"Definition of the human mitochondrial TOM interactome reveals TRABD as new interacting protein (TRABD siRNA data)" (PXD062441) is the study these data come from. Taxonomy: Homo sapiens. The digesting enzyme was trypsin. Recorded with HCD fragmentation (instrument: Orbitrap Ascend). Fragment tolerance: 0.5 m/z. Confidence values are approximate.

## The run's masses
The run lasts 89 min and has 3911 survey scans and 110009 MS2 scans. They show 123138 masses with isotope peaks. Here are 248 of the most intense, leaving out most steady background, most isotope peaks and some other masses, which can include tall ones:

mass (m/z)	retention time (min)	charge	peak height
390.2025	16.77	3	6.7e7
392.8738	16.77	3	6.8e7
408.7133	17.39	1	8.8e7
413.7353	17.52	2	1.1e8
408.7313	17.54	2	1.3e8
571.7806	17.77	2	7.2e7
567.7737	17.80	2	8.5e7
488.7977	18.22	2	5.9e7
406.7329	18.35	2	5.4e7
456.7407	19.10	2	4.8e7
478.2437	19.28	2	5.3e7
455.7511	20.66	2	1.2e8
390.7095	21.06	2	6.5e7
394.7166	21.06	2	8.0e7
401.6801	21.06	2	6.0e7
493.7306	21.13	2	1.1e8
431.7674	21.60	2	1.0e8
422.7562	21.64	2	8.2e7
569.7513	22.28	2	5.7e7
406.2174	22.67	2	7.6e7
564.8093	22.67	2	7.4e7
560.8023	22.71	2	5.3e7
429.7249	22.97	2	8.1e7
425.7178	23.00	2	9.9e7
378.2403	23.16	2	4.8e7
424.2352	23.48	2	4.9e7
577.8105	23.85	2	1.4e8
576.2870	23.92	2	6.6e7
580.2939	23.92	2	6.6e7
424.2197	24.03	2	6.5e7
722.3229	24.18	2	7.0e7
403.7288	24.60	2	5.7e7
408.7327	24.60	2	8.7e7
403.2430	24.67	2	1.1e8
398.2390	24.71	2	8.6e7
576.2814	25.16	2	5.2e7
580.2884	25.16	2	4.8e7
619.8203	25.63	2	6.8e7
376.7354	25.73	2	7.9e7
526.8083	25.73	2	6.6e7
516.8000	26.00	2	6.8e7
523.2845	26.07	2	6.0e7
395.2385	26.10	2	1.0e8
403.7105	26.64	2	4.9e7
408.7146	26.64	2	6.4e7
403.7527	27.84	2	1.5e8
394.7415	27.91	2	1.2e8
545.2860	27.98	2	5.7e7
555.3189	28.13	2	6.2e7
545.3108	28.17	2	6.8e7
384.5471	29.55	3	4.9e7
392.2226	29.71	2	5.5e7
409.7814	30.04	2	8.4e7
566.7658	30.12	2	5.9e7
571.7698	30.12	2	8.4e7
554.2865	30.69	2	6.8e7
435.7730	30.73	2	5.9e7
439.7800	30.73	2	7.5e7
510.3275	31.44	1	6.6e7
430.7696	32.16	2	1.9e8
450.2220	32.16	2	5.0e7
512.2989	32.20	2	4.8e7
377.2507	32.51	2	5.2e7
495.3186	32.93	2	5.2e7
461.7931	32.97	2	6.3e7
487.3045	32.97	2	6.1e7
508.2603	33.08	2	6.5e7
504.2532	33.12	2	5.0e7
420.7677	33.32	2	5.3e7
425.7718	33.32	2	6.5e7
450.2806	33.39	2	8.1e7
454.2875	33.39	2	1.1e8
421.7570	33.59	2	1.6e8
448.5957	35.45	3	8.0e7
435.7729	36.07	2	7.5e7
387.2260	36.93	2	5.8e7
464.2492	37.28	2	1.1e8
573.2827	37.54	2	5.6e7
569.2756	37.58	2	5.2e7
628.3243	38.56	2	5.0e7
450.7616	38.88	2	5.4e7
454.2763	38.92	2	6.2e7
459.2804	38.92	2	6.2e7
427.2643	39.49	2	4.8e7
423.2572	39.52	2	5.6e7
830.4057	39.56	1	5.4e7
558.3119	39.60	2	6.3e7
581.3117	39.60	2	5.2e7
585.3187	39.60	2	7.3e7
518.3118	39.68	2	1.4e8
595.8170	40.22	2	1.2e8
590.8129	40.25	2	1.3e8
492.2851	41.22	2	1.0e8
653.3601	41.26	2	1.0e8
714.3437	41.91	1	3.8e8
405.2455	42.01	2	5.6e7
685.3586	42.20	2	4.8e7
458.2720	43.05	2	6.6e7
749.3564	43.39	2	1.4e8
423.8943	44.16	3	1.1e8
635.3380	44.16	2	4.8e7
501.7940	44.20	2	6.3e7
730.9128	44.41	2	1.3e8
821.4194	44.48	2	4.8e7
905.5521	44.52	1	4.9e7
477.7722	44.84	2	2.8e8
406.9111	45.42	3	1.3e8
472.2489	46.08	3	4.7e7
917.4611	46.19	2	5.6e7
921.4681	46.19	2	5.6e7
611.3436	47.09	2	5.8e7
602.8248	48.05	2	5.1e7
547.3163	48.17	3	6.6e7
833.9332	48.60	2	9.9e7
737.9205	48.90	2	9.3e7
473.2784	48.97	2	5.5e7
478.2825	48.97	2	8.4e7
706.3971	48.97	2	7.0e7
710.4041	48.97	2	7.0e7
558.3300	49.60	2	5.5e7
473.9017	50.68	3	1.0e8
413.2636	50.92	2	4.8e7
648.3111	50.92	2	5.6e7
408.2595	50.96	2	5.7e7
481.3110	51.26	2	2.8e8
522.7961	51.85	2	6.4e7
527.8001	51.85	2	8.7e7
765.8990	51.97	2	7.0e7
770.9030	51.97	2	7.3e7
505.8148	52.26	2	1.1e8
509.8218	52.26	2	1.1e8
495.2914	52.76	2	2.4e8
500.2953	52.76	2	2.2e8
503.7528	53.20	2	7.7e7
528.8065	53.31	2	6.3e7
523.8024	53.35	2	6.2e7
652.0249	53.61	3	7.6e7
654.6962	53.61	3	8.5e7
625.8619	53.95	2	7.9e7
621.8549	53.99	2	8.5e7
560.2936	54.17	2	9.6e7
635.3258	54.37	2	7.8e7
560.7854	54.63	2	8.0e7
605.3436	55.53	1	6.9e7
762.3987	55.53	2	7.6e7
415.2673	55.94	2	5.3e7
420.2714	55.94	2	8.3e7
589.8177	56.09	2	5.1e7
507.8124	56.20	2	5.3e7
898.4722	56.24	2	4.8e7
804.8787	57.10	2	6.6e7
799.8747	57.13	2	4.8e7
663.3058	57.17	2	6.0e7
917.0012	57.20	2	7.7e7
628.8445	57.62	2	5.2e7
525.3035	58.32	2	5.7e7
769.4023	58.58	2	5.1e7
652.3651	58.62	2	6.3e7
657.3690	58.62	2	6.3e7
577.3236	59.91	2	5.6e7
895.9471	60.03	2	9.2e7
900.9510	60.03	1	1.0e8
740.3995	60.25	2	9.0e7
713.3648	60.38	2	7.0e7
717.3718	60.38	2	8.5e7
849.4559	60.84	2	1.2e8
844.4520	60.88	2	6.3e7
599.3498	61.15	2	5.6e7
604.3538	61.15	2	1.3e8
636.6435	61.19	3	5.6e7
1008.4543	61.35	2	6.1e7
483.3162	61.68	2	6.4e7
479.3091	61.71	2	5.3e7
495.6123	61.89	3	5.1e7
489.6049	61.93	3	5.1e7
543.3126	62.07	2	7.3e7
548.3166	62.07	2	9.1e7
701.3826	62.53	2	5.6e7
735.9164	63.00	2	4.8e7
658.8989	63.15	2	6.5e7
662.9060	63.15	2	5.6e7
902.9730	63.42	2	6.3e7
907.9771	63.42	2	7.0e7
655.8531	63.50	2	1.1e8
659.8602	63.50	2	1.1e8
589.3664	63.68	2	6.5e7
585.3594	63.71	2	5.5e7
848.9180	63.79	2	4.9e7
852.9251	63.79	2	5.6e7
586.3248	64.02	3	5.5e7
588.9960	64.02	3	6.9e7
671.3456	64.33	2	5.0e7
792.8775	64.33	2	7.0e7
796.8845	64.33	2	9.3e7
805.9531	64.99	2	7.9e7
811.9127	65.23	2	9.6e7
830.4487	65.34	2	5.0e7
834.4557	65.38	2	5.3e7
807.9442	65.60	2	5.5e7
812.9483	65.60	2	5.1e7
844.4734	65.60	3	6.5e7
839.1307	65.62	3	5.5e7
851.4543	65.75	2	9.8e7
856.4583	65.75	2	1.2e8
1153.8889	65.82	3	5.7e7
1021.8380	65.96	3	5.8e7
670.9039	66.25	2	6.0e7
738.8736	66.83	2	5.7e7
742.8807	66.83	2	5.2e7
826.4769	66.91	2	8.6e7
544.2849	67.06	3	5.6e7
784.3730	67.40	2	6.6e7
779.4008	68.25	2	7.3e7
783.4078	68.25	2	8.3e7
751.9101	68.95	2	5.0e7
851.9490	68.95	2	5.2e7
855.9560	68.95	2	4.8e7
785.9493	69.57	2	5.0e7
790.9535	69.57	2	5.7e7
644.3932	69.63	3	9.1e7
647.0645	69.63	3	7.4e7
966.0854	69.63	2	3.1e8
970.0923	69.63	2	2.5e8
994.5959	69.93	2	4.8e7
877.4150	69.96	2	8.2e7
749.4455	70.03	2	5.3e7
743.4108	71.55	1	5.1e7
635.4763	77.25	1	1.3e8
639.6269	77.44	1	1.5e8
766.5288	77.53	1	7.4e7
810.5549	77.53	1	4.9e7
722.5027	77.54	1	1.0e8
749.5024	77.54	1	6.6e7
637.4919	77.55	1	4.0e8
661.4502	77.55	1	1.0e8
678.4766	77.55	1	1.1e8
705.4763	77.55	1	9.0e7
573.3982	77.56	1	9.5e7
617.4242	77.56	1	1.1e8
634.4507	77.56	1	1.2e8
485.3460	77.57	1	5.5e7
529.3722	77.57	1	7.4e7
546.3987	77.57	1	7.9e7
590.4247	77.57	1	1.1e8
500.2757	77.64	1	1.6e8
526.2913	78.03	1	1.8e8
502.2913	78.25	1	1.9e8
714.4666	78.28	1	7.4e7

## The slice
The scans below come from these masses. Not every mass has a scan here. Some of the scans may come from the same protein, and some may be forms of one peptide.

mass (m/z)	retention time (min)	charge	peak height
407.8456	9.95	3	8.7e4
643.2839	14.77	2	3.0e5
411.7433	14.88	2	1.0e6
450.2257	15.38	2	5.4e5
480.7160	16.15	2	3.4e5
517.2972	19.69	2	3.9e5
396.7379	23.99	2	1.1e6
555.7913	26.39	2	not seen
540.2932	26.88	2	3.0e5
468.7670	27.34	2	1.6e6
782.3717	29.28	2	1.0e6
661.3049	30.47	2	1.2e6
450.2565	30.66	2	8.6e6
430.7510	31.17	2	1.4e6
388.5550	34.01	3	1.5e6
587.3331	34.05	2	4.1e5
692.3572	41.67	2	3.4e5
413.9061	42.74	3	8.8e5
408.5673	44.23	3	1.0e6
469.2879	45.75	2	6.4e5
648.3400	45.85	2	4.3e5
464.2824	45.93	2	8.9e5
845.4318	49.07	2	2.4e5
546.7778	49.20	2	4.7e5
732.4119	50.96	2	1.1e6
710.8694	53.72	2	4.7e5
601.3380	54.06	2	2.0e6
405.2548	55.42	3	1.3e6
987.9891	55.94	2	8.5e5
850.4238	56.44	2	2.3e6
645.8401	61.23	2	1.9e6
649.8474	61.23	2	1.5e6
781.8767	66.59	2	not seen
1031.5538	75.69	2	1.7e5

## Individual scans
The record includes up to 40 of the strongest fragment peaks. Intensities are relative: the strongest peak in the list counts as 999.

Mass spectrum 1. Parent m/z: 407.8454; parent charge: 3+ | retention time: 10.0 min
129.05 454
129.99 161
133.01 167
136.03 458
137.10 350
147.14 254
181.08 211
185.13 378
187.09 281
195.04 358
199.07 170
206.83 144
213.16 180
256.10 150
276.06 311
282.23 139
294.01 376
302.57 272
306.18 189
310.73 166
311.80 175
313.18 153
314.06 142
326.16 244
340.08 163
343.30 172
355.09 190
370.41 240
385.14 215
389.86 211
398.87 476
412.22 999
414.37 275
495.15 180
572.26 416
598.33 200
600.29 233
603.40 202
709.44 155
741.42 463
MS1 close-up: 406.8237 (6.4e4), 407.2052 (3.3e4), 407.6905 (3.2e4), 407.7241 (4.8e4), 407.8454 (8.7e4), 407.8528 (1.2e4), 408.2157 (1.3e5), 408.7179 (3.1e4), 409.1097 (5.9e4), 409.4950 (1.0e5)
Top candidate: HTGGC[Carbamidomethyl]HC[Carbamidomethyl]GAVR[Label:13C(6)15N(4)]
Match probability: 99%
Matched peaks:
185.13  y1
206.83  y4 2+
355.09  y3 or y6 2+
412.22  y4
495.15  b5-H2O
572.26  y5
709.44  y6

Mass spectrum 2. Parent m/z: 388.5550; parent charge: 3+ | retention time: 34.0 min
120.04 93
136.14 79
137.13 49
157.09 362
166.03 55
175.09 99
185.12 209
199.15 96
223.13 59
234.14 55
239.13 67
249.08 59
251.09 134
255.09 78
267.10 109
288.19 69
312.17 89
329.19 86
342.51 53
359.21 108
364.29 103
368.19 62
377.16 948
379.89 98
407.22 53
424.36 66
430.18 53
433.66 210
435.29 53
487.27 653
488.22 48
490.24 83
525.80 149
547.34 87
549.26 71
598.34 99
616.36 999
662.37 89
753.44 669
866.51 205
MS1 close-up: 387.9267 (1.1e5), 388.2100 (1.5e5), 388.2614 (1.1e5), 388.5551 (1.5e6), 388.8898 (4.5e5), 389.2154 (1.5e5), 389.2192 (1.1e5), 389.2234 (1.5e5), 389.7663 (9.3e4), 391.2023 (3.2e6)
Top candidate: LALLHEGTGPR
Match probability: 99%
Matched peaks:
157.09  y1-H2O or a2
175.09  y1
185.12  b2
255.09  y2-NH3
312.17  y3-NH3
329.19  y3
359.21  b7-H2O 2+ or b7-NH3 2+
377.16  y7 2+
430.18  y4
433.66  y8 2+
487.27  y5
488.22  y5 M+1
490.24  y9 2+
525.80  y10 2+
598.34  y6-H2O
616.36  y6
753.44  y7
866.51  y8

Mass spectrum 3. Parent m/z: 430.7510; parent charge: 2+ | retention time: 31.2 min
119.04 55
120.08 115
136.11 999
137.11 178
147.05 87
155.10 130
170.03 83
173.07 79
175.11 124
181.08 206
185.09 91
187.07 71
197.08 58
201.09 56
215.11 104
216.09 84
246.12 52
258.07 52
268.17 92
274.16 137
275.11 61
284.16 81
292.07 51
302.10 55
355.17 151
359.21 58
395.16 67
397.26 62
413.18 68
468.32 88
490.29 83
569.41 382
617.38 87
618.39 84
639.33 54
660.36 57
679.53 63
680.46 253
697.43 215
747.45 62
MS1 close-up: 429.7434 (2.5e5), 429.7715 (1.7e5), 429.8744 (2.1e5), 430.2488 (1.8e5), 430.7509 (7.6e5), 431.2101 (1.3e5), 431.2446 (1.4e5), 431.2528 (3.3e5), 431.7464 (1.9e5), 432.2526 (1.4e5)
Top candidate: YQTLSLK[Label:13C(6)15N(2)]
Match probability: 99%
Matched peaks:
155.10  y1
268.17  y2
274.16  b2-H2O
292.07  b2
355.17  y3
468.32  y4
569.41  y5
679.53  y6-H2O
680.46  y6-NH3
697.43  y6

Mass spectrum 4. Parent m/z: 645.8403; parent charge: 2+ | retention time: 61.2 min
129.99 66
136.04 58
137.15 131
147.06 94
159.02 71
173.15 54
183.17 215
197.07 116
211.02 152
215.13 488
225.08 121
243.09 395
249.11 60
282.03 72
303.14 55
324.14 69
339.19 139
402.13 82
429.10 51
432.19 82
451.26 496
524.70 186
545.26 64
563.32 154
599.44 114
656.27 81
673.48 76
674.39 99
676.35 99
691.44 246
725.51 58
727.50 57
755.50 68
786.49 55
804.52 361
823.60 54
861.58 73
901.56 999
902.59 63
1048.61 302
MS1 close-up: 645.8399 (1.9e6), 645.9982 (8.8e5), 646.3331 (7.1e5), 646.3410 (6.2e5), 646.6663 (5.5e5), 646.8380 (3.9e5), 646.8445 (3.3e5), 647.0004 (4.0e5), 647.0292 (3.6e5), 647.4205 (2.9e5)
Top candidate: ELFPIQMEGVK
Match probability: 99%
Matched peaks:
129.99  y1-NH3
147.06  y1
215.13  a2
225.08  b2-H2O
243.09  b2
303.14  y3
432.19  y4
451.26  y8 2+
524.70  y9 2+
545.26  y5-H2O
563.32  y5
673.48  y6-H2O
674.39  y6-NH3
691.44  y6
786.49  y7-H2O
804.52  y7
901.56  y8
902.59  y8 M+1
1048.61  y9

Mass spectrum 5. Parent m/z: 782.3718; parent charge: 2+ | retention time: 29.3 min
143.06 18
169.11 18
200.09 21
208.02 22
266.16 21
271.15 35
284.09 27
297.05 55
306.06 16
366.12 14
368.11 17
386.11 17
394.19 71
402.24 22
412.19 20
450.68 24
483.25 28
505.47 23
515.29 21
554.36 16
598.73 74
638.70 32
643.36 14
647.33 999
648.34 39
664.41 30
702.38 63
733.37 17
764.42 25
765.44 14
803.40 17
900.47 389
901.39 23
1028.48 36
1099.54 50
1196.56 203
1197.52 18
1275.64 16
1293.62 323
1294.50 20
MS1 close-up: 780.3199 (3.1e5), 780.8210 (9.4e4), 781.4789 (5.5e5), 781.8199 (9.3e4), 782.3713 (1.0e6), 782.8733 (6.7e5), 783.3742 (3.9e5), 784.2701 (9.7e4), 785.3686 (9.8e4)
Top candidate: AAQPPAQPC[Carbamidomethyl]QLC[Carbamidomethyl]GR[Label:13C(6)15N(4)]
Match probability: 99%
Matched peaks:
271.15  b3
402.24  y3
450.68  y7 2+
515.29  y4
598.73  y10 2+
643.36  y5
647.33  y11 2+ or b7-NH3
664.41  b7
803.40  y6
900.47  y7
901.39  y7 M+1
1028.48  y8
1099.54  y9
1196.56  y10
1197.52  y10 M+1
1293.62  y11
1294.50  y11 M+1

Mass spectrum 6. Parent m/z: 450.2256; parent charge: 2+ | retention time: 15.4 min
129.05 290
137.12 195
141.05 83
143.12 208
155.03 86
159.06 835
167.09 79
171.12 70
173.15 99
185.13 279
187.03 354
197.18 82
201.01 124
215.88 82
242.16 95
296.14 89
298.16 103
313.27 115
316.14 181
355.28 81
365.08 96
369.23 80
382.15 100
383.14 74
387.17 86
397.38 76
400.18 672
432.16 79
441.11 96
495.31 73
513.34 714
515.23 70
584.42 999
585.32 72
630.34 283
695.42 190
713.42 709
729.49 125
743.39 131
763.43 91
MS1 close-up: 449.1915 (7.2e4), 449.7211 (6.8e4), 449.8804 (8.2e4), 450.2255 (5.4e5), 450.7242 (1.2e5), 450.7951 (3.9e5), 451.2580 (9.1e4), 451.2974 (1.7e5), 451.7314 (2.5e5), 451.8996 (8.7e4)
Top candidate: DAEALSQR[Label:13C(6)15N(4)]
Match probability: 99%
Matched peaks:
159.06  a2
167.09  y1-H2O
185.13  y1
187.03  b2
296.14  y2-NH3
298.16  b3-H2O
313.27  y2
316.14  b3
369.23  b4-H2O
387.17  b4
400.18  y3
441.11  parent-H2O 2+
495.31  y4-H2O
513.34  y4
584.42  y5
585.32  y5 M+1
695.42  y6-H2O
713.42  y6

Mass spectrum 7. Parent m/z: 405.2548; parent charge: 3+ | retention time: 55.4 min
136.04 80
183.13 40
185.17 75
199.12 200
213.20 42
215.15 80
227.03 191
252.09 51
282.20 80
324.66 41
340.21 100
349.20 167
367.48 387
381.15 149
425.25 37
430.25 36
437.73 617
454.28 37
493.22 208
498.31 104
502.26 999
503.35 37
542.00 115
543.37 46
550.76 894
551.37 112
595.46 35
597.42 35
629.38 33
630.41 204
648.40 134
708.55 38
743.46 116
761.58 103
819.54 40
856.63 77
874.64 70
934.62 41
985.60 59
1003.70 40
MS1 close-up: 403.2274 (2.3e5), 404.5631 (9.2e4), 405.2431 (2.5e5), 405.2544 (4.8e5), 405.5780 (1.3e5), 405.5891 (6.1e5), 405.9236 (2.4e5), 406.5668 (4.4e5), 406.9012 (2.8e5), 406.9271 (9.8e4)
Top candidate: NILLEEKVKK
Match probability: 80%
Matched peaks:
367.48  y9 3+
381.15  y6 2+
437.73  y7 2+
454.28  b4
502.26  y4
503.35  y4 M+1
550.76  y9 2+
743.46  y6-NH3

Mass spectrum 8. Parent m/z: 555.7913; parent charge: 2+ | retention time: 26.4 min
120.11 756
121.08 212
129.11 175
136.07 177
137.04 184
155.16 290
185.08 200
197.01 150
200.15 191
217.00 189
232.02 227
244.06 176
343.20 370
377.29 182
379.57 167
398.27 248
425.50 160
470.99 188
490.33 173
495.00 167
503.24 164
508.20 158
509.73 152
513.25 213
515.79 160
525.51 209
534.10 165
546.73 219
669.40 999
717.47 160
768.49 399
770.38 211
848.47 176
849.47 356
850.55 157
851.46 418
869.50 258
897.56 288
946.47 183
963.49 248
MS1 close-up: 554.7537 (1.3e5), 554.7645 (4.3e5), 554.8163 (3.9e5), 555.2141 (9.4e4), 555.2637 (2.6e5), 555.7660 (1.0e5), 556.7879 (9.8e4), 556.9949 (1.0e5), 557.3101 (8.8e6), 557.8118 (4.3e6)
Top candidate: VNEVGVDVNR[Label:13C(6)15N(4)]
Match probability: 99%
Matched peaks:
185.08  y1
343.20  b3
398.27  y3
513.25  y4
546.73  parent-H2O 2+
669.40  y6
768.49  y7
897.56  y8

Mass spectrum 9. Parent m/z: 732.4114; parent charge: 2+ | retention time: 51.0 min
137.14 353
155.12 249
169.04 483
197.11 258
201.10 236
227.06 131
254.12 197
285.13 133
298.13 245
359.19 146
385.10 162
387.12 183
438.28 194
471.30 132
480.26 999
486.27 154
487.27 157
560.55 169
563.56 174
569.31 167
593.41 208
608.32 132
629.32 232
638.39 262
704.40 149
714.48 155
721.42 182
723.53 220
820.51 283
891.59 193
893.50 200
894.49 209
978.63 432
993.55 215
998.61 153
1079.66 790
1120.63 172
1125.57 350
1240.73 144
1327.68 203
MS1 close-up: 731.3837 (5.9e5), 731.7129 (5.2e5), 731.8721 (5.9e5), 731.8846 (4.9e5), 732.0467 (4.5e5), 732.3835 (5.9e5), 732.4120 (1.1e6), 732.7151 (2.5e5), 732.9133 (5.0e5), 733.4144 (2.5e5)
Top candidate: STPVTSAVQIPEVK[Label:13C(6)15N(2)]
Match probability: 99%
Matched peaks:
137.14  y1-H2O
155.12  y1
254.12  y2
385.10  b4
480.26  y4
486.27  b5
593.41  y5
638.39  y12 2+
704.40  y6-NH3
721.42  y6
723.53  parent-H2O 2+
820.51  y7
891.59  y8
978.63  y9
1079.66  y10

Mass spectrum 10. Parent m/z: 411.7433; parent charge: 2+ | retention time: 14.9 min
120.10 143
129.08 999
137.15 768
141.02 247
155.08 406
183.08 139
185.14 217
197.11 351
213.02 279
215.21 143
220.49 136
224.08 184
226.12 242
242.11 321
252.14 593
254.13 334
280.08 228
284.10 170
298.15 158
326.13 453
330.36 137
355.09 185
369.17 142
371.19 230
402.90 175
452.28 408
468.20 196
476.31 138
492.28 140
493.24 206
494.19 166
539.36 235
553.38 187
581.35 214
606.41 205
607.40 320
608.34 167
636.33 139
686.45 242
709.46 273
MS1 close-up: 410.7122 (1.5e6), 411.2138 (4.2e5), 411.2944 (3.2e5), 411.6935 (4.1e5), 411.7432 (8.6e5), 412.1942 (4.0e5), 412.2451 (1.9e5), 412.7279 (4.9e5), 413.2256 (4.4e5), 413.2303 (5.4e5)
Top candidate: IQLPSEK[Label:13C(6)15N(2)]
Match probability: 99%
Matched peaks:
137.15  y1-H2O
155.08  y1
224.08  b2-H2O
242.11  b2
284.10  y2
355.09  b3 or y6 2+
371.19  y3
402.90  parent-H2O 2+
452.28  b4
468.20  y4
539.36  b5
581.35  y5
709.46  y6

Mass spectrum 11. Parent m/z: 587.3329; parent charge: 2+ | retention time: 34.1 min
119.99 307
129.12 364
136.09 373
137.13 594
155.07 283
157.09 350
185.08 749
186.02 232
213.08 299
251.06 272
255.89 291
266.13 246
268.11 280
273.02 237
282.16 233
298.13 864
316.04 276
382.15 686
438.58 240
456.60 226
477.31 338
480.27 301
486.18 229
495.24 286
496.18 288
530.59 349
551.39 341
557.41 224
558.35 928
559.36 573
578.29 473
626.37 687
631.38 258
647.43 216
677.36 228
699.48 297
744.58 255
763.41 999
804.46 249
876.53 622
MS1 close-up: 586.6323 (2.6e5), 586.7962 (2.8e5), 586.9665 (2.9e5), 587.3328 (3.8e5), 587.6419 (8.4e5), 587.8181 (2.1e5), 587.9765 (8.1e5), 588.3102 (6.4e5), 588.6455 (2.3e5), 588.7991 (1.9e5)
Against scan 2, the neutral mass is about 10.01 Da heavier. Shifted by that mass, divided by the ion's charge: that scan's y6 to 626.37, y7 to 763.41, y7 2+ to 382.15, y8 to 876.53, y8 2+ to 438.58.
Top candidate: LALLHEGTGPR[Label:13C(6)15N(4)]
Match probability: 99%
Matched peaks:
157.09  a2
185.08  y1 or b2
282.16  y2
298.13  b3
382.15  y7 2+
438.58  y8 2+
495.24  y9 2+ or b10 2+
578.29  parent-H2O 2+
626.37  y6
677.36  b6
763.41  y7
876.53  y8

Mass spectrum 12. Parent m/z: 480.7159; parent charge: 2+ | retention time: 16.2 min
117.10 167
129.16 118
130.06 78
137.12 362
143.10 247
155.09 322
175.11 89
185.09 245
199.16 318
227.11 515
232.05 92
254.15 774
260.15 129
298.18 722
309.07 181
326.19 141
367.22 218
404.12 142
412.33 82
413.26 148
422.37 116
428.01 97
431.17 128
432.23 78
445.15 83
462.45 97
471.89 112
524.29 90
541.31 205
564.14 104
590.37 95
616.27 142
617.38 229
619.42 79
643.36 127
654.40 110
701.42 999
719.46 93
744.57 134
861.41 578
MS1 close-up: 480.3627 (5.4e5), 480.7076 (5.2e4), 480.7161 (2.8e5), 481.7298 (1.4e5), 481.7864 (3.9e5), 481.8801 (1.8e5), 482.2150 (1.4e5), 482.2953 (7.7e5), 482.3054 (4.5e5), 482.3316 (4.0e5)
Top candidate: VC[Carbamidomethyl]C[Carbamidomethyl]QDIR[Label:13C(6)15N(4)]
Match probability: 99%
Matched peaks:
185.09  y1
232.05  a2
260.15  b2
298.18  y2
413.26  y3
422.37  y6-H2O 2+
431.17  y6 2+
471.89  parent-H2O 2+
524.29  y4-NH3
541.31  y4
701.42  y5
861.41  y6

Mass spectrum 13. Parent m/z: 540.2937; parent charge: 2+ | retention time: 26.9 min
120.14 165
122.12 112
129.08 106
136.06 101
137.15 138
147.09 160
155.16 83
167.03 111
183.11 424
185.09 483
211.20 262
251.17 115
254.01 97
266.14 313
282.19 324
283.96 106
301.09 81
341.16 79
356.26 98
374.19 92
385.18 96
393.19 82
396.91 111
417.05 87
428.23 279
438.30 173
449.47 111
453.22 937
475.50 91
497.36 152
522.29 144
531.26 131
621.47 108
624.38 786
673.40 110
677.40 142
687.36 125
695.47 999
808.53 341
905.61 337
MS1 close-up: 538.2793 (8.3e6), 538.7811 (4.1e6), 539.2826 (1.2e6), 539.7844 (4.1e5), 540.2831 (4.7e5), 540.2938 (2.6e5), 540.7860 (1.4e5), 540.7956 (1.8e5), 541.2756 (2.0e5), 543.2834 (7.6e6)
Top candidate: SSPLAPVSGEK[Label:13C(6)15N(2)]
Match probability: 99%
Matched peaks:
137.15  y1-H2O
147.09  a2
155.16  y1
341.16  y3
385.18  b4
428.23  y4
438.30  b5-H2O
453.22  y9 2+
531.26  parent-H2O 2+
624.38  y6
677.40  y7-H2O
695.47  y7
808.53  y8
905.61  y9

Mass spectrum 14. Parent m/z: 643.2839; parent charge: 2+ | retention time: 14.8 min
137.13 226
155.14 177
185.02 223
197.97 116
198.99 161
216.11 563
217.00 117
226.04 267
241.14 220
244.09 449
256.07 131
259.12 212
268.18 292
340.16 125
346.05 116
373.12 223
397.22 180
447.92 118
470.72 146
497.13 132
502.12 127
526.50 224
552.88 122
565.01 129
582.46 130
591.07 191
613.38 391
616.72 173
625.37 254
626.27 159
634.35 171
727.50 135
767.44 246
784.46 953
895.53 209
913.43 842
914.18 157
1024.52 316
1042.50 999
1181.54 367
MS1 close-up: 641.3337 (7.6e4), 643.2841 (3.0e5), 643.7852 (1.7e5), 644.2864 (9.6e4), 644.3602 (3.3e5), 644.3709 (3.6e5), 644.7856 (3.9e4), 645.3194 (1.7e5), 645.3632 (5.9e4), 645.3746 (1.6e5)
Top candidate: NEEEGNSEEIK[Label:13C(6)15N(2)]
Match probability: 99%
Matched peaks:
137.13  y1-H2O
155.14  y1
216.11  a2
226.04  b2-H2O
244.09  b2
268.18  y2
373.12  b3
397.22  y3
502.12  b4
526.50  y4
613.38  y5
634.35  parent-H2O 2+
727.50  y6
767.44  y7-NH3
784.46  y7
913.43  y8
1042.50  y9

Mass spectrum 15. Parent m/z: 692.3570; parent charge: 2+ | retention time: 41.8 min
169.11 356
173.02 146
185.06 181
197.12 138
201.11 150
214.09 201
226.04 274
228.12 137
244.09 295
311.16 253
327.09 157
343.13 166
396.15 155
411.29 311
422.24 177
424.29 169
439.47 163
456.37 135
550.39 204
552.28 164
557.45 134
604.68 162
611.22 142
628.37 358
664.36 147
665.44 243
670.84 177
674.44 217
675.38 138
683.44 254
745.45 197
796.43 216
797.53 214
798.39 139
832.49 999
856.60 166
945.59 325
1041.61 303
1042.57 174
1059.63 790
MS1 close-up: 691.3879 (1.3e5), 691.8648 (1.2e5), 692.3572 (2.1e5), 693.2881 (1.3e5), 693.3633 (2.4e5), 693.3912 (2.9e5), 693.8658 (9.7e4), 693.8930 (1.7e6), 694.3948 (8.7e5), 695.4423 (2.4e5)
Top candidate: GAPVNISSSDLTGR[Label:13C(6)15N(4)]
Match probability: 99%
Matched peaks:
185.06  y1
343.13  y3
411.29  a5
422.24  b5-NH3
456.37  y4
552.28  b6
628.37  y12 2+
683.44  parent-H2O 2+
745.45  y7
796.43  b9-NH3
832.49  y8
945.59  y9
1041.61  b11
1059.63  y10

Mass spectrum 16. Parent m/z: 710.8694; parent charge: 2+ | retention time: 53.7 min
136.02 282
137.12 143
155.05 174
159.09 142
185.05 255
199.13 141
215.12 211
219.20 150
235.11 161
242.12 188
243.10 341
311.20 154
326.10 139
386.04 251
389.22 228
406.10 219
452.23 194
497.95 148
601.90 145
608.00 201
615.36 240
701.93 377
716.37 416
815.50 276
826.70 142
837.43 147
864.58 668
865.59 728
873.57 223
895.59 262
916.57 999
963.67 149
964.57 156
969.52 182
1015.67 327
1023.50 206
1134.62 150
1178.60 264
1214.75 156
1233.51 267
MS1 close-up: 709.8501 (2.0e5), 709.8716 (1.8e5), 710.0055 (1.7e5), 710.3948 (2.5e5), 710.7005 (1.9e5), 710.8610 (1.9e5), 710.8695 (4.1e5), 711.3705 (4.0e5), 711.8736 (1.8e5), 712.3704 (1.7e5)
Top candidate: IEYVTVTPEGFR[Label:13C(6)15N(4)]
Match probability: 99%
Matched peaks:
136.02  imm Y
185.05  y1
215.12  a2
243.10  b2
389.22  y3
406.10  b3
615.36  y5
701.93  parent-H2O 2+
716.37  y6
815.50  y7
916.57  y8
1015.67  y9
1178.60  y10

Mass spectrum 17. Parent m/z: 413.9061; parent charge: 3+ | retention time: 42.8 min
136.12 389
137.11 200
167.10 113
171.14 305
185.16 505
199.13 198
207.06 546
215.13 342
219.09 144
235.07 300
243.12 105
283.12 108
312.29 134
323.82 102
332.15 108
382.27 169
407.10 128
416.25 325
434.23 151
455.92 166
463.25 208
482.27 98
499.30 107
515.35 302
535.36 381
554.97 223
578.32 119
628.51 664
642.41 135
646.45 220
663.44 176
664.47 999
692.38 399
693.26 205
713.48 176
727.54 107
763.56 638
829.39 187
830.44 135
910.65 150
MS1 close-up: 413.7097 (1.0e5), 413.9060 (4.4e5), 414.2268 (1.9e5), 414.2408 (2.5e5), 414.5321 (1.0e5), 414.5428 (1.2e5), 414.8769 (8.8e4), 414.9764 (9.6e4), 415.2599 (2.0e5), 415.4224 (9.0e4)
Top candidate: IESFVETLK[Label:13C(6)15N(2)]R[Label:13C(6)15N(4)]
Match probability: 99%
Matched peaks:
167.10  y1-H2O
185.16  y1
215.13  a2
243.12  b2
323.82  y5-H2O 2+
382.27  y6 2+
416.25  y3-H2O
434.23  y3
455.92  y7 2+
499.30  y8 2+
535.36  y4
554.97  y9-H2O 2+
646.45  y5-H2O
664.47  y5
763.56  y6
910.65  y7

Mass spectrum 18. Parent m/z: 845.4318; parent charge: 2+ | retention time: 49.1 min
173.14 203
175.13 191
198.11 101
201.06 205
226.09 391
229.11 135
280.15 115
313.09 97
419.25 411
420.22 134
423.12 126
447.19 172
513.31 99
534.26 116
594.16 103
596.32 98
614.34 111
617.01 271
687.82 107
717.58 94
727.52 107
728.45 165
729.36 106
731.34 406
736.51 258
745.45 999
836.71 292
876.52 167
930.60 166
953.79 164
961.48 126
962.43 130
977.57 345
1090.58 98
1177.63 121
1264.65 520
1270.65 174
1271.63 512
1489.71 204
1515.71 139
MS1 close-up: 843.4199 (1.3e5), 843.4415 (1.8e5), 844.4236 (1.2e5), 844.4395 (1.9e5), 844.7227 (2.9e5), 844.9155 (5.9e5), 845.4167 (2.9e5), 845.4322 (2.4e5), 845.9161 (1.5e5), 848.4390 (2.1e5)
Top candidate: TVPQSSLTMGQLYEK[Label:13C(6)15N(2)]
Match probability: 99%
Matched peaks:
173.14  a2
201.06  b2
280.15  b3-H2O
447.19  y3
513.31  b5
727.52  y6-H2O
728.45  y6-NH3
736.51  y13-H2O 2+
745.45  y6
836.71  parent-H2O 2+
876.52  y7
977.57  y8
1090.58  y9
1177.63  y10
1264.65  y11
1489.71  y13

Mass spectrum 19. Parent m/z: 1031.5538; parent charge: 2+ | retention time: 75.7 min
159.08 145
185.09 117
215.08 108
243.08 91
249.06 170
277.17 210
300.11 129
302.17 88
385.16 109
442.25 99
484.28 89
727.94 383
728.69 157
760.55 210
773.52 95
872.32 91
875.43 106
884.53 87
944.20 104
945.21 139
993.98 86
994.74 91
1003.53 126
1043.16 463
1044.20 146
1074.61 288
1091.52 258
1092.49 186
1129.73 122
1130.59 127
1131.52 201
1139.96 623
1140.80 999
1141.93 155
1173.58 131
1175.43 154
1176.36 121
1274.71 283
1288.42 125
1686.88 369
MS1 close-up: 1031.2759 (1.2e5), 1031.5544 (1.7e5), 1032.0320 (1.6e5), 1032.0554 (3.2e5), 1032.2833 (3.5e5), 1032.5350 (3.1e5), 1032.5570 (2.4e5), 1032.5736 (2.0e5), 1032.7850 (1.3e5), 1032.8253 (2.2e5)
Top candidate: YLVPSDITVAQFMWIIR[Label:13C(6)15N(4)]
Match probability: 99%
Matched peaks:
159.08  imm W
185.09  y1
249.06  a2
277.17  b2
760.55  a7
875.43  y6
884.53  y15-H2O 2+
1003.53  y7
1074.61  y8
1173.58  y9
1274.71  y10
1686.88  y14

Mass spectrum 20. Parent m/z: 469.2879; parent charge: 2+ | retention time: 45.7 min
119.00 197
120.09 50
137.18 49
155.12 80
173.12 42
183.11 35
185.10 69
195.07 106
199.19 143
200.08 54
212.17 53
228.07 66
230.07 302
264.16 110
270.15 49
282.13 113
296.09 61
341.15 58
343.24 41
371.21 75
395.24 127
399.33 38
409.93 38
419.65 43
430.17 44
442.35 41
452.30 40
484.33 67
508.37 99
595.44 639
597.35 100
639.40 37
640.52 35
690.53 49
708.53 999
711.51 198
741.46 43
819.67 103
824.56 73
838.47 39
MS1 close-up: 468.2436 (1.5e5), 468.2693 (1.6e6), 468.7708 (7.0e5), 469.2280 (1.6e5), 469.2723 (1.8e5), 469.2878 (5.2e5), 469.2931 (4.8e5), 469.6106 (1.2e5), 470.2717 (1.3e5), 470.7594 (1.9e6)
Top candidate: TQLSLLPR[Label:13C(6)15N(4)]
Match probability: 99%
Matched peaks:
185.10  y1
212.17  b2-H2O
230.07  b2
264.16  y2-H2O
282.13  y2
343.24  b3
395.24  y3
430.17  b4
508.37  y4
595.44  y5
639.40  b6-NH3
690.53  y6-H2O
708.53  y6

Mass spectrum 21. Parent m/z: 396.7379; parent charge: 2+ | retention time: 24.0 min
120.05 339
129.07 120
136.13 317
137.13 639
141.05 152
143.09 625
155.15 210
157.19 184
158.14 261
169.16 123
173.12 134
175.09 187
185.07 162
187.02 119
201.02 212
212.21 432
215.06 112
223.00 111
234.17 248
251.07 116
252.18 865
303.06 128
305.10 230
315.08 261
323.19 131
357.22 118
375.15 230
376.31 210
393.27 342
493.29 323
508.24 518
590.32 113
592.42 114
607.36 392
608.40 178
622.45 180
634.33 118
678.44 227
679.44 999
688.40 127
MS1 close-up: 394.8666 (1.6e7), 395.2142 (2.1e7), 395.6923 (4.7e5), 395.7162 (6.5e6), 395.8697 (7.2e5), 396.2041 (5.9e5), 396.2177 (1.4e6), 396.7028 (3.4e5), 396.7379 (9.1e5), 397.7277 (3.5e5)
Top candidate: IAENLPK[Label:13C(6)15N(2)]
Match probability: 95%
Matched peaks:
137.13  y1-H2O
155.15  y1
157.19  a2
185.07  b2
234.17  y2-H2O
252.18  y2
590.32  y5-H2O
608.40  y5
679.44  y6

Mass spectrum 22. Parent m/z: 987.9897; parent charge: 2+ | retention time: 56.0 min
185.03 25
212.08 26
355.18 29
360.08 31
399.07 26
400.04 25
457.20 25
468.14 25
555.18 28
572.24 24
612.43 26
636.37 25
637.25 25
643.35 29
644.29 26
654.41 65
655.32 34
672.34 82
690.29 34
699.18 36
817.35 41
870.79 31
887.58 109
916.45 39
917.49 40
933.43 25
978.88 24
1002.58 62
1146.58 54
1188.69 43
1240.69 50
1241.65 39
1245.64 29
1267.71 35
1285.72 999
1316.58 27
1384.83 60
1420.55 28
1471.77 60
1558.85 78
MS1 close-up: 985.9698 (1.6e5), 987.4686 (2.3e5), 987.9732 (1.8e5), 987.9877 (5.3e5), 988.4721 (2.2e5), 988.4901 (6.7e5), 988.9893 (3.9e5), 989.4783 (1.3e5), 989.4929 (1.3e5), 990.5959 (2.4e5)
Top candidate: GSGSQSSVPSVDQFTGVGIR[Label:13C(6)15N(4)]
Match probability: 99%
Matched peaks:
355.18  y3
399.07  b5-H2O
612.43  y6
643.35  y12 2+
672.34  b8-H2O
690.29  b8
887.58  y8
1002.58  y9
1188.69  y11
1267.71  y12-H2O
1285.72  y12
1384.83  y13
1471.77  y14
1558.85  y15

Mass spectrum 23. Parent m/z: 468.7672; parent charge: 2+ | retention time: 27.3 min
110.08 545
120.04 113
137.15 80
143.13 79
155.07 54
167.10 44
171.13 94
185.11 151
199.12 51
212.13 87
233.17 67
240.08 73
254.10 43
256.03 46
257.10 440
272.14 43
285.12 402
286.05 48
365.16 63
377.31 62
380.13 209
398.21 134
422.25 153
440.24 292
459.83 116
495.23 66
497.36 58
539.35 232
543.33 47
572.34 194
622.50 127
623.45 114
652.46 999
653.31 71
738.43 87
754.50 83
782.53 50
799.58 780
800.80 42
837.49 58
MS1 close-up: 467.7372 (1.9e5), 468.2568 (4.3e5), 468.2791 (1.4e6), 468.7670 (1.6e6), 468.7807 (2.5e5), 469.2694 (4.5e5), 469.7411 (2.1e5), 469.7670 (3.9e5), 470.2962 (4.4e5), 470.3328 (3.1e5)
Top candidate: HFIVPASR[Label:13C(6)15N(4)]
Match probability: 85%
Competing matches: HFLVPASR[Label:13C(6)15N(4)] (10%)
Matched peaks, assuming the first:
120.04  imm F
167.10  y1-H2O
185.11  y1
254.10  y2-H2O
257.10  a2
272.14  y2
285.12  b2
380.13  b3-H2O
398.21  b3
422.25  y4-H2O
440.24  y4
459.83  parent-H2O 2+
497.36  b4
539.35  y5
652.46  y6
653.31  y6 M+1
782.53  y7-NH3
799.58  y7

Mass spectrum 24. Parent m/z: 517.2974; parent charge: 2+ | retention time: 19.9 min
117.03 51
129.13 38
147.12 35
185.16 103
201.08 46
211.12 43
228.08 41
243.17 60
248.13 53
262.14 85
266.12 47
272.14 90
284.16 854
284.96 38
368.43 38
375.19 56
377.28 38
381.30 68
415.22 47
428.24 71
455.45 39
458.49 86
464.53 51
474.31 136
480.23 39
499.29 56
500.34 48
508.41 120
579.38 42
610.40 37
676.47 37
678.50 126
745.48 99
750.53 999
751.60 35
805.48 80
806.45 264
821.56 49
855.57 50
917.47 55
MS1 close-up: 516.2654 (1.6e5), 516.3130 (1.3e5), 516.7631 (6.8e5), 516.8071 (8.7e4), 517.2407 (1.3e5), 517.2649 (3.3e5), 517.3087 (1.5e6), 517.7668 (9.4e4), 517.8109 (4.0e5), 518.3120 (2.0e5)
Top candidate: NLKSYRPR
Match probability: 98%
Matched peaks:
211.12  b2-NH3
228.08  b2
272.14  y2
415.22  a4
428.24  y3
508.41  parent-H2O 2+
678.50  y5
745.48  b6-NH3
806.45  y6

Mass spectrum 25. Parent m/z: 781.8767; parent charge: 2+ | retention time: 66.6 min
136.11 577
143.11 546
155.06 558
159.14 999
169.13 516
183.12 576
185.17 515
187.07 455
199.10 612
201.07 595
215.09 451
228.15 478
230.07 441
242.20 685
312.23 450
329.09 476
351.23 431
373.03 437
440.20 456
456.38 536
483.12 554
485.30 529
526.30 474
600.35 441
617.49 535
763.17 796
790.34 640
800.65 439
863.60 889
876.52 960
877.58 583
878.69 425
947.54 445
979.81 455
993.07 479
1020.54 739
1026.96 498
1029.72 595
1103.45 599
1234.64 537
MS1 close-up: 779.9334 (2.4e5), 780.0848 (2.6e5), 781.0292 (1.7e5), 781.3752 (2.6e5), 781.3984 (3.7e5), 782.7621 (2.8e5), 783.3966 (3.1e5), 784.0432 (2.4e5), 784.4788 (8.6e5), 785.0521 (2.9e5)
Top candidate: NDVMNLLESAGFSR[Label:13C(6)15N(4)]
Match probability: 75%
Matched peaks:
185.17  y1
230.07  b2
312.23  b3-NH3
329.09  b3
763.17  y7
876.52  y8
877.58  y8 M+1
1103.45  y10
1234.64  y11

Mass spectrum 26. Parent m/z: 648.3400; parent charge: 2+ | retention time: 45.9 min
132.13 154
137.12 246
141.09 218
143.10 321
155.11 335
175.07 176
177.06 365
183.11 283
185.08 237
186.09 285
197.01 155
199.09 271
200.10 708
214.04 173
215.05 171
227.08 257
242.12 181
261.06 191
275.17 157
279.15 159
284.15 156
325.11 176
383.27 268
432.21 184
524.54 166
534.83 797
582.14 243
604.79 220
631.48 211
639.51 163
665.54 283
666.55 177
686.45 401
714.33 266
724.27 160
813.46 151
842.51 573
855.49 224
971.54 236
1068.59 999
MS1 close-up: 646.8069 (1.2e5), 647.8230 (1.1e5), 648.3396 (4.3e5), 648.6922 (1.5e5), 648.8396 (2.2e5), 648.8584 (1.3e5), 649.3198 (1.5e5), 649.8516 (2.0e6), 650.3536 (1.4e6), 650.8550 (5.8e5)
Top candidate: NLPEGVAMEVTK[Label:13C(6)15N(2)]
Match probability: 90%
Matched peaks:
137.12  y1-H2O
155.11  y1
200.10  a2
325.11  b3
534.83  y10 2+
639.51  parent-H2O 2+
686.45  y6
842.51  y8
971.54  y9
1068.59  y10

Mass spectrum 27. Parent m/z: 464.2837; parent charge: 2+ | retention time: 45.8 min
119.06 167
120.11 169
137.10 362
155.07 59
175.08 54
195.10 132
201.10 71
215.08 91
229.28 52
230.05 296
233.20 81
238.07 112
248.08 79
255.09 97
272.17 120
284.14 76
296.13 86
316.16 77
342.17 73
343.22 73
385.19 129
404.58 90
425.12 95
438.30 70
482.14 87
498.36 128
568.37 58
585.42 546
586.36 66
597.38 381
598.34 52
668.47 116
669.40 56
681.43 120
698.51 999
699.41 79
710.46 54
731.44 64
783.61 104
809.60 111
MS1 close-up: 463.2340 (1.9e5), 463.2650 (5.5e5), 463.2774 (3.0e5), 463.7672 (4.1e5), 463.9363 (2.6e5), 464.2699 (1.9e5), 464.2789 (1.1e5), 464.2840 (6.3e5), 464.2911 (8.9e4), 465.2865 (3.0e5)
Against scan 20, this peptide measures about 10.01 Da lighter. The peaks in common include scan 20's b2 and b3. Moved by the same mass: scan 20's y1 to 175.08, y2 to 272.17, y3 to 385.19, y4 to 498.36, y5 to 585.42.
Top candidate: TQLSLLPR
Match probability: 99%
Matched peaks:
175.08  y1
230.05  b2
255.09  y2-NH3
272.17  y2
343.22  b3
385.19  y3
498.36  y4
568.37  y5-NH3
585.42  y5
586.36  y5 M+1
681.43  y6-NH3
698.51  y6
699.41  y6 M+1

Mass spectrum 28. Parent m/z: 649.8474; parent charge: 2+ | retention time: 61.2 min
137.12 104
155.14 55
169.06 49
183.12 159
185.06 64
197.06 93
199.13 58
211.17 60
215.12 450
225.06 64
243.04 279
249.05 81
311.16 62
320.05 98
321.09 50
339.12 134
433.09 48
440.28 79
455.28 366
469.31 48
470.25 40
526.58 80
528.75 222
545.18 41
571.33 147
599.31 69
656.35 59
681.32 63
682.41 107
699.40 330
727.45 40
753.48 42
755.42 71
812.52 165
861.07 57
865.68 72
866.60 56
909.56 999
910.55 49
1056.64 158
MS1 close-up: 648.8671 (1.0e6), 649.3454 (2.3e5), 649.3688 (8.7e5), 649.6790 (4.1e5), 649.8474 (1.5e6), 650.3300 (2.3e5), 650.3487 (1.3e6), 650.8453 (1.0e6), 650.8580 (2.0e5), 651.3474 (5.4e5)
Against scan 4, this peptide measures about 8.01 Da heavier. The peaks in common include scan 4's b2. Shifted by that mass: scan 4's y1 to 155.14, y3 to 311.16, y4 to 440.28, y5 to 571.33, y6 to 699.40.
Top candidate: ELFPIQMEGVK[Label:13C(6)15N(2)]
Match probability: 99%
Matched peaks:
137.12  y1-H2O
155.14  y1
215.12  a2
225.06  b2-H2O
243.04  b2
311.16  y3
440.28  y4
455.28  y8 2+
469.31  b4-H2O
528.75  y9 2+
571.33  y5
681.32  y6-H2O
682.41  y6-NH3
699.40  y6
812.52  y7
909.56  y8
910.55  y8 M+1
1056.64  y9

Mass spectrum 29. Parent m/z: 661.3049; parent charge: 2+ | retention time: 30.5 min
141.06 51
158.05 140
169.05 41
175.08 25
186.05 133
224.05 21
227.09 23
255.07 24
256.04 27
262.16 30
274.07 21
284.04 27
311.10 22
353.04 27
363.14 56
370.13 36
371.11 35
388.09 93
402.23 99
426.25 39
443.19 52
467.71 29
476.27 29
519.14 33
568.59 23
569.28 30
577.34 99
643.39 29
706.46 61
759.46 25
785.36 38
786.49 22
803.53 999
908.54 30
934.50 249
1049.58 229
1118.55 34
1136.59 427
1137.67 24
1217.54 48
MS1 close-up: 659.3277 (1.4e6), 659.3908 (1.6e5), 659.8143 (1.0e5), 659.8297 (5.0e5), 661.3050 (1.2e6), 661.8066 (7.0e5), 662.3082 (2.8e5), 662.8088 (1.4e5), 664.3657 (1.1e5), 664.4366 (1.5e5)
Top candidate: NASDMPETITSR
Match probability: 99%
Matched peaks:
158.05  a2 or y1-NH3
169.05  b2-NH3
175.08  y1
186.05  b2
255.07  b3-H2O
256.04  b3-NH3
262.16  y2
363.14  y3
370.13  b4-H2O
388.09  b4
402.23  y7 2+
467.71  y8 2+
476.27  y4
519.14  b5
577.34  y5
706.46  y6
785.36  y7-H2O
803.53  y7
934.50  y8
1049.58  y9
1118.55  y10-H2O
1136.59  y10
1137.67  y10 M+1

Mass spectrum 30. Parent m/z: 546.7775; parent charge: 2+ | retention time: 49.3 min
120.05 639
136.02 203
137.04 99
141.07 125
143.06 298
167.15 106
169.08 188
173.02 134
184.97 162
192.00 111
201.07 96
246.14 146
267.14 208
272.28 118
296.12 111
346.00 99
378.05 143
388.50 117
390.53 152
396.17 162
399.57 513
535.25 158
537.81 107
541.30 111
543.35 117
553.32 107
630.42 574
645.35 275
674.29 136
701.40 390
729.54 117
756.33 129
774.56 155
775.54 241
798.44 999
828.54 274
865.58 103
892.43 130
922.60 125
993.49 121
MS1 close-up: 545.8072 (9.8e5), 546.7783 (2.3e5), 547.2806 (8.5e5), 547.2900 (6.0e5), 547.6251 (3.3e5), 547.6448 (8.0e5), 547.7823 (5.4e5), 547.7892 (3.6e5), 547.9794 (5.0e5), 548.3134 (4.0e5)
Top candidate: FFPASFPNR[Label:13C(6)15N(4)]
Match probability: 99%
Matched peaks:
167.15  y1-H2O
184.97  y1
267.14  a2
272.28  y4 2+
396.17  y3
399.57  y7 2+
537.81  parent-H2O 2+
543.35  y4
630.42  y5
701.40  y6
798.44  y7

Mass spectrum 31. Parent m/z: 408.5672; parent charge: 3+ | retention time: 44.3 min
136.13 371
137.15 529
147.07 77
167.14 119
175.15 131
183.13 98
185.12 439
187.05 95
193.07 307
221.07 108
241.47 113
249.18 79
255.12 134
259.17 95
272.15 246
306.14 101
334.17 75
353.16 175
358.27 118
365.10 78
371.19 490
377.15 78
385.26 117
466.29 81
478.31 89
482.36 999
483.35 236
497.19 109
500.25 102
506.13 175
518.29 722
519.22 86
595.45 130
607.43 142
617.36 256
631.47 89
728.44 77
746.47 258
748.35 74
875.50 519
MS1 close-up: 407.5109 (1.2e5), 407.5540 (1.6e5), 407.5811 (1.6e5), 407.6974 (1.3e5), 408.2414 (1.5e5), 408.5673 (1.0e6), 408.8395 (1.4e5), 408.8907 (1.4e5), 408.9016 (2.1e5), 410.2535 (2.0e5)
Top candidate: LVK[Label:13C(6)15N(2)]EEVFWR[Label:13C(6)15N(4)]
Match probability: 99%
Matched peaks:
167.14  y1-H2O
175.15  b3 2+
185.12  y1
353.16  y2-H2O
371.19  y2
478.31  b4
500.25  y3-H2O
506.13  y7 2+
518.29  y3
519.22  y3 M+1
607.43  b5
617.36  y4
728.44  y5-H2O
746.47  y5
875.50  y6

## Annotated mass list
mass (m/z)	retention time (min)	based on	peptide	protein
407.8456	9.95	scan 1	HTGGC[Carbamidomethyl]HC[Carbamidomethyl]GAVR[Label:13C(6)15N(4)]	CENPV (or a close relative)
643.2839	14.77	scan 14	NEEEGNSEEIK[Label:13C(6)15N(2)]	ZMPSTE24
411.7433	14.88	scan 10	IQLPSEK[Label:13C(6)15N(2)]	GABARAPL2
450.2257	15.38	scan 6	DAEALSQR[Label:13C(6)15N(4)]	MYH10
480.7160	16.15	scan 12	VC[Carbamidomethyl]C[Carbamidomethyl]QDIR[Label:13C(6)15N(4)]	FTSJ3
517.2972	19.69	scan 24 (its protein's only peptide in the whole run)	NLKSYRPR	PRLR (or a close relative) (rests on one peptide)
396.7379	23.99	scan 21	IAENLPK[Label:13C(6)15N(2)]	ZFR
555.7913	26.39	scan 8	VNEVGVDVNR[Label:13C(6)15N(4)]	SUPT6H
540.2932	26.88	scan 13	SSPLAPVSGEK[Label:13C(6)15N(2)]	LMF2
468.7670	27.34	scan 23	HFIVPASR[Label:13C(6)15N(4)]	CENPV (or a close relative)
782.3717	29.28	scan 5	AAQPPAQPC[Carbamidomethyl]QLC[Carbamidomethyl]GR[Label:13C(6)15N(4)]	ZNF428
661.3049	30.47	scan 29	NASDMPETITSR	HM13
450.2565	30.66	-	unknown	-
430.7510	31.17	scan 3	YQTLSLK[Label:13C(6)15N(2)]	SMC3
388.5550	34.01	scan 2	LALLHEGTGPR	SMC3
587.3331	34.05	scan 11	LALLHEGTGPR[Label:13C(6)15N(4)]	SMC3
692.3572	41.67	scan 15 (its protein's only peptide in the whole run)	GAPVNISSSDLTGR[Label:13C(6)15N(4)]	CSNK1D (rests on one peptide)
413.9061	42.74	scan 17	IESFVETLK[Label:13C(6)15N(2)]R[Label:13C(6)15N(4)]	EIF2B2
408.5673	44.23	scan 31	LVK[Label:13C(6)15N(2)]EEVFWR[Label:13C(6)15N(4)]	SYAP1
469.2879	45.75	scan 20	TQLSLLPR[Label:13C(6)15N(4)]	SART3
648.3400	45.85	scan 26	NLPEGVAMEVTK[Label:13C(6)15N(2)]	MRPS10
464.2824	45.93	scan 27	TQLSLLPR	SART3
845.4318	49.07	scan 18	TVPQSSLTMGQLYEK[Label:13C(6)15N(2)]	GABARAPL2
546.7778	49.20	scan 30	FFPASFPNR[Label:13C(6)15N(4)]	HM13
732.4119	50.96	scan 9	STPVTSAVQIPEVK[Label:13C(6)15N(2)]	ZFR
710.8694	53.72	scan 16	IEYVTVTPEGFR[Label:13C(6)15N(4)]	SUPT6H
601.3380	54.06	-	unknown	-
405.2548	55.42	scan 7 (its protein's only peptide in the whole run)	NILLEEKVKK (uncertain)	CEP290, if the peptide is right (rests on one peptide)
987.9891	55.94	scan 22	GSGSQSSVPSVDQFTGVGIR[Label:13C(6)15N(4)]	SMC3
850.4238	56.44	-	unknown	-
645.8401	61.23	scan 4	ELFPIQMEGVK	TOMM40
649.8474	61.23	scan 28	ELFPIQMEGVK[Label:13C(6)15N(2)]	TOMM40
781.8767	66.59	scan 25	NDVMNLLESAGFSR[Label:13C(6)15N(4)] (uncertain)	SMC3, if the peptide is right
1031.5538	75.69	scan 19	YLVPSDITVAQFMWIIR[Label:13C(6)15N(4)]	GABARAPL2

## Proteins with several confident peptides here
- Scans 1 and 23: 2 peptides of Centromere protein V (CENPV, Q7Z7K6). These scans cover residues 148-158 and 184-191 of its 275 residues. Each could also come from a close relative.
- Scans 2, 3, 11 and 22: 3 peptides of Structural maintenance of chromosomes protein 3 (SMC3, Q9UQE7). These scans cover residues 62-72, 957-963 and 1080-1099 of its 1217 residues. Scan 25 may belong here too.
- Scans 8 and 16: 2 peptides of Transcription elongation factor SPT6 (SUPT6H, Q7KZ85). These scans cover residues 966-975 and 1484-1495 of its 1726 residues.
- Scans 9 and 21: 2 peptides of Zinc finger RNA-binding protein (ZFR, Q96KR1). These scans cover residues 528-541 and 824-830 of its 1074 residues.
- Scans 10, 18 and 19: 3 peptides of Gamma-aminobutyric acid receptor-associated protein-like 2 (GABARAPL2, P60520). These scans cover residues 49-65, 68-74 and 83-97 of its 117 residues.
- Scans 29 and 30: 2 peptides of Signal peptide peptidase (HM13, Q8TCT9). These scans cover residues 62-73 and 128-136 of its 377 residues.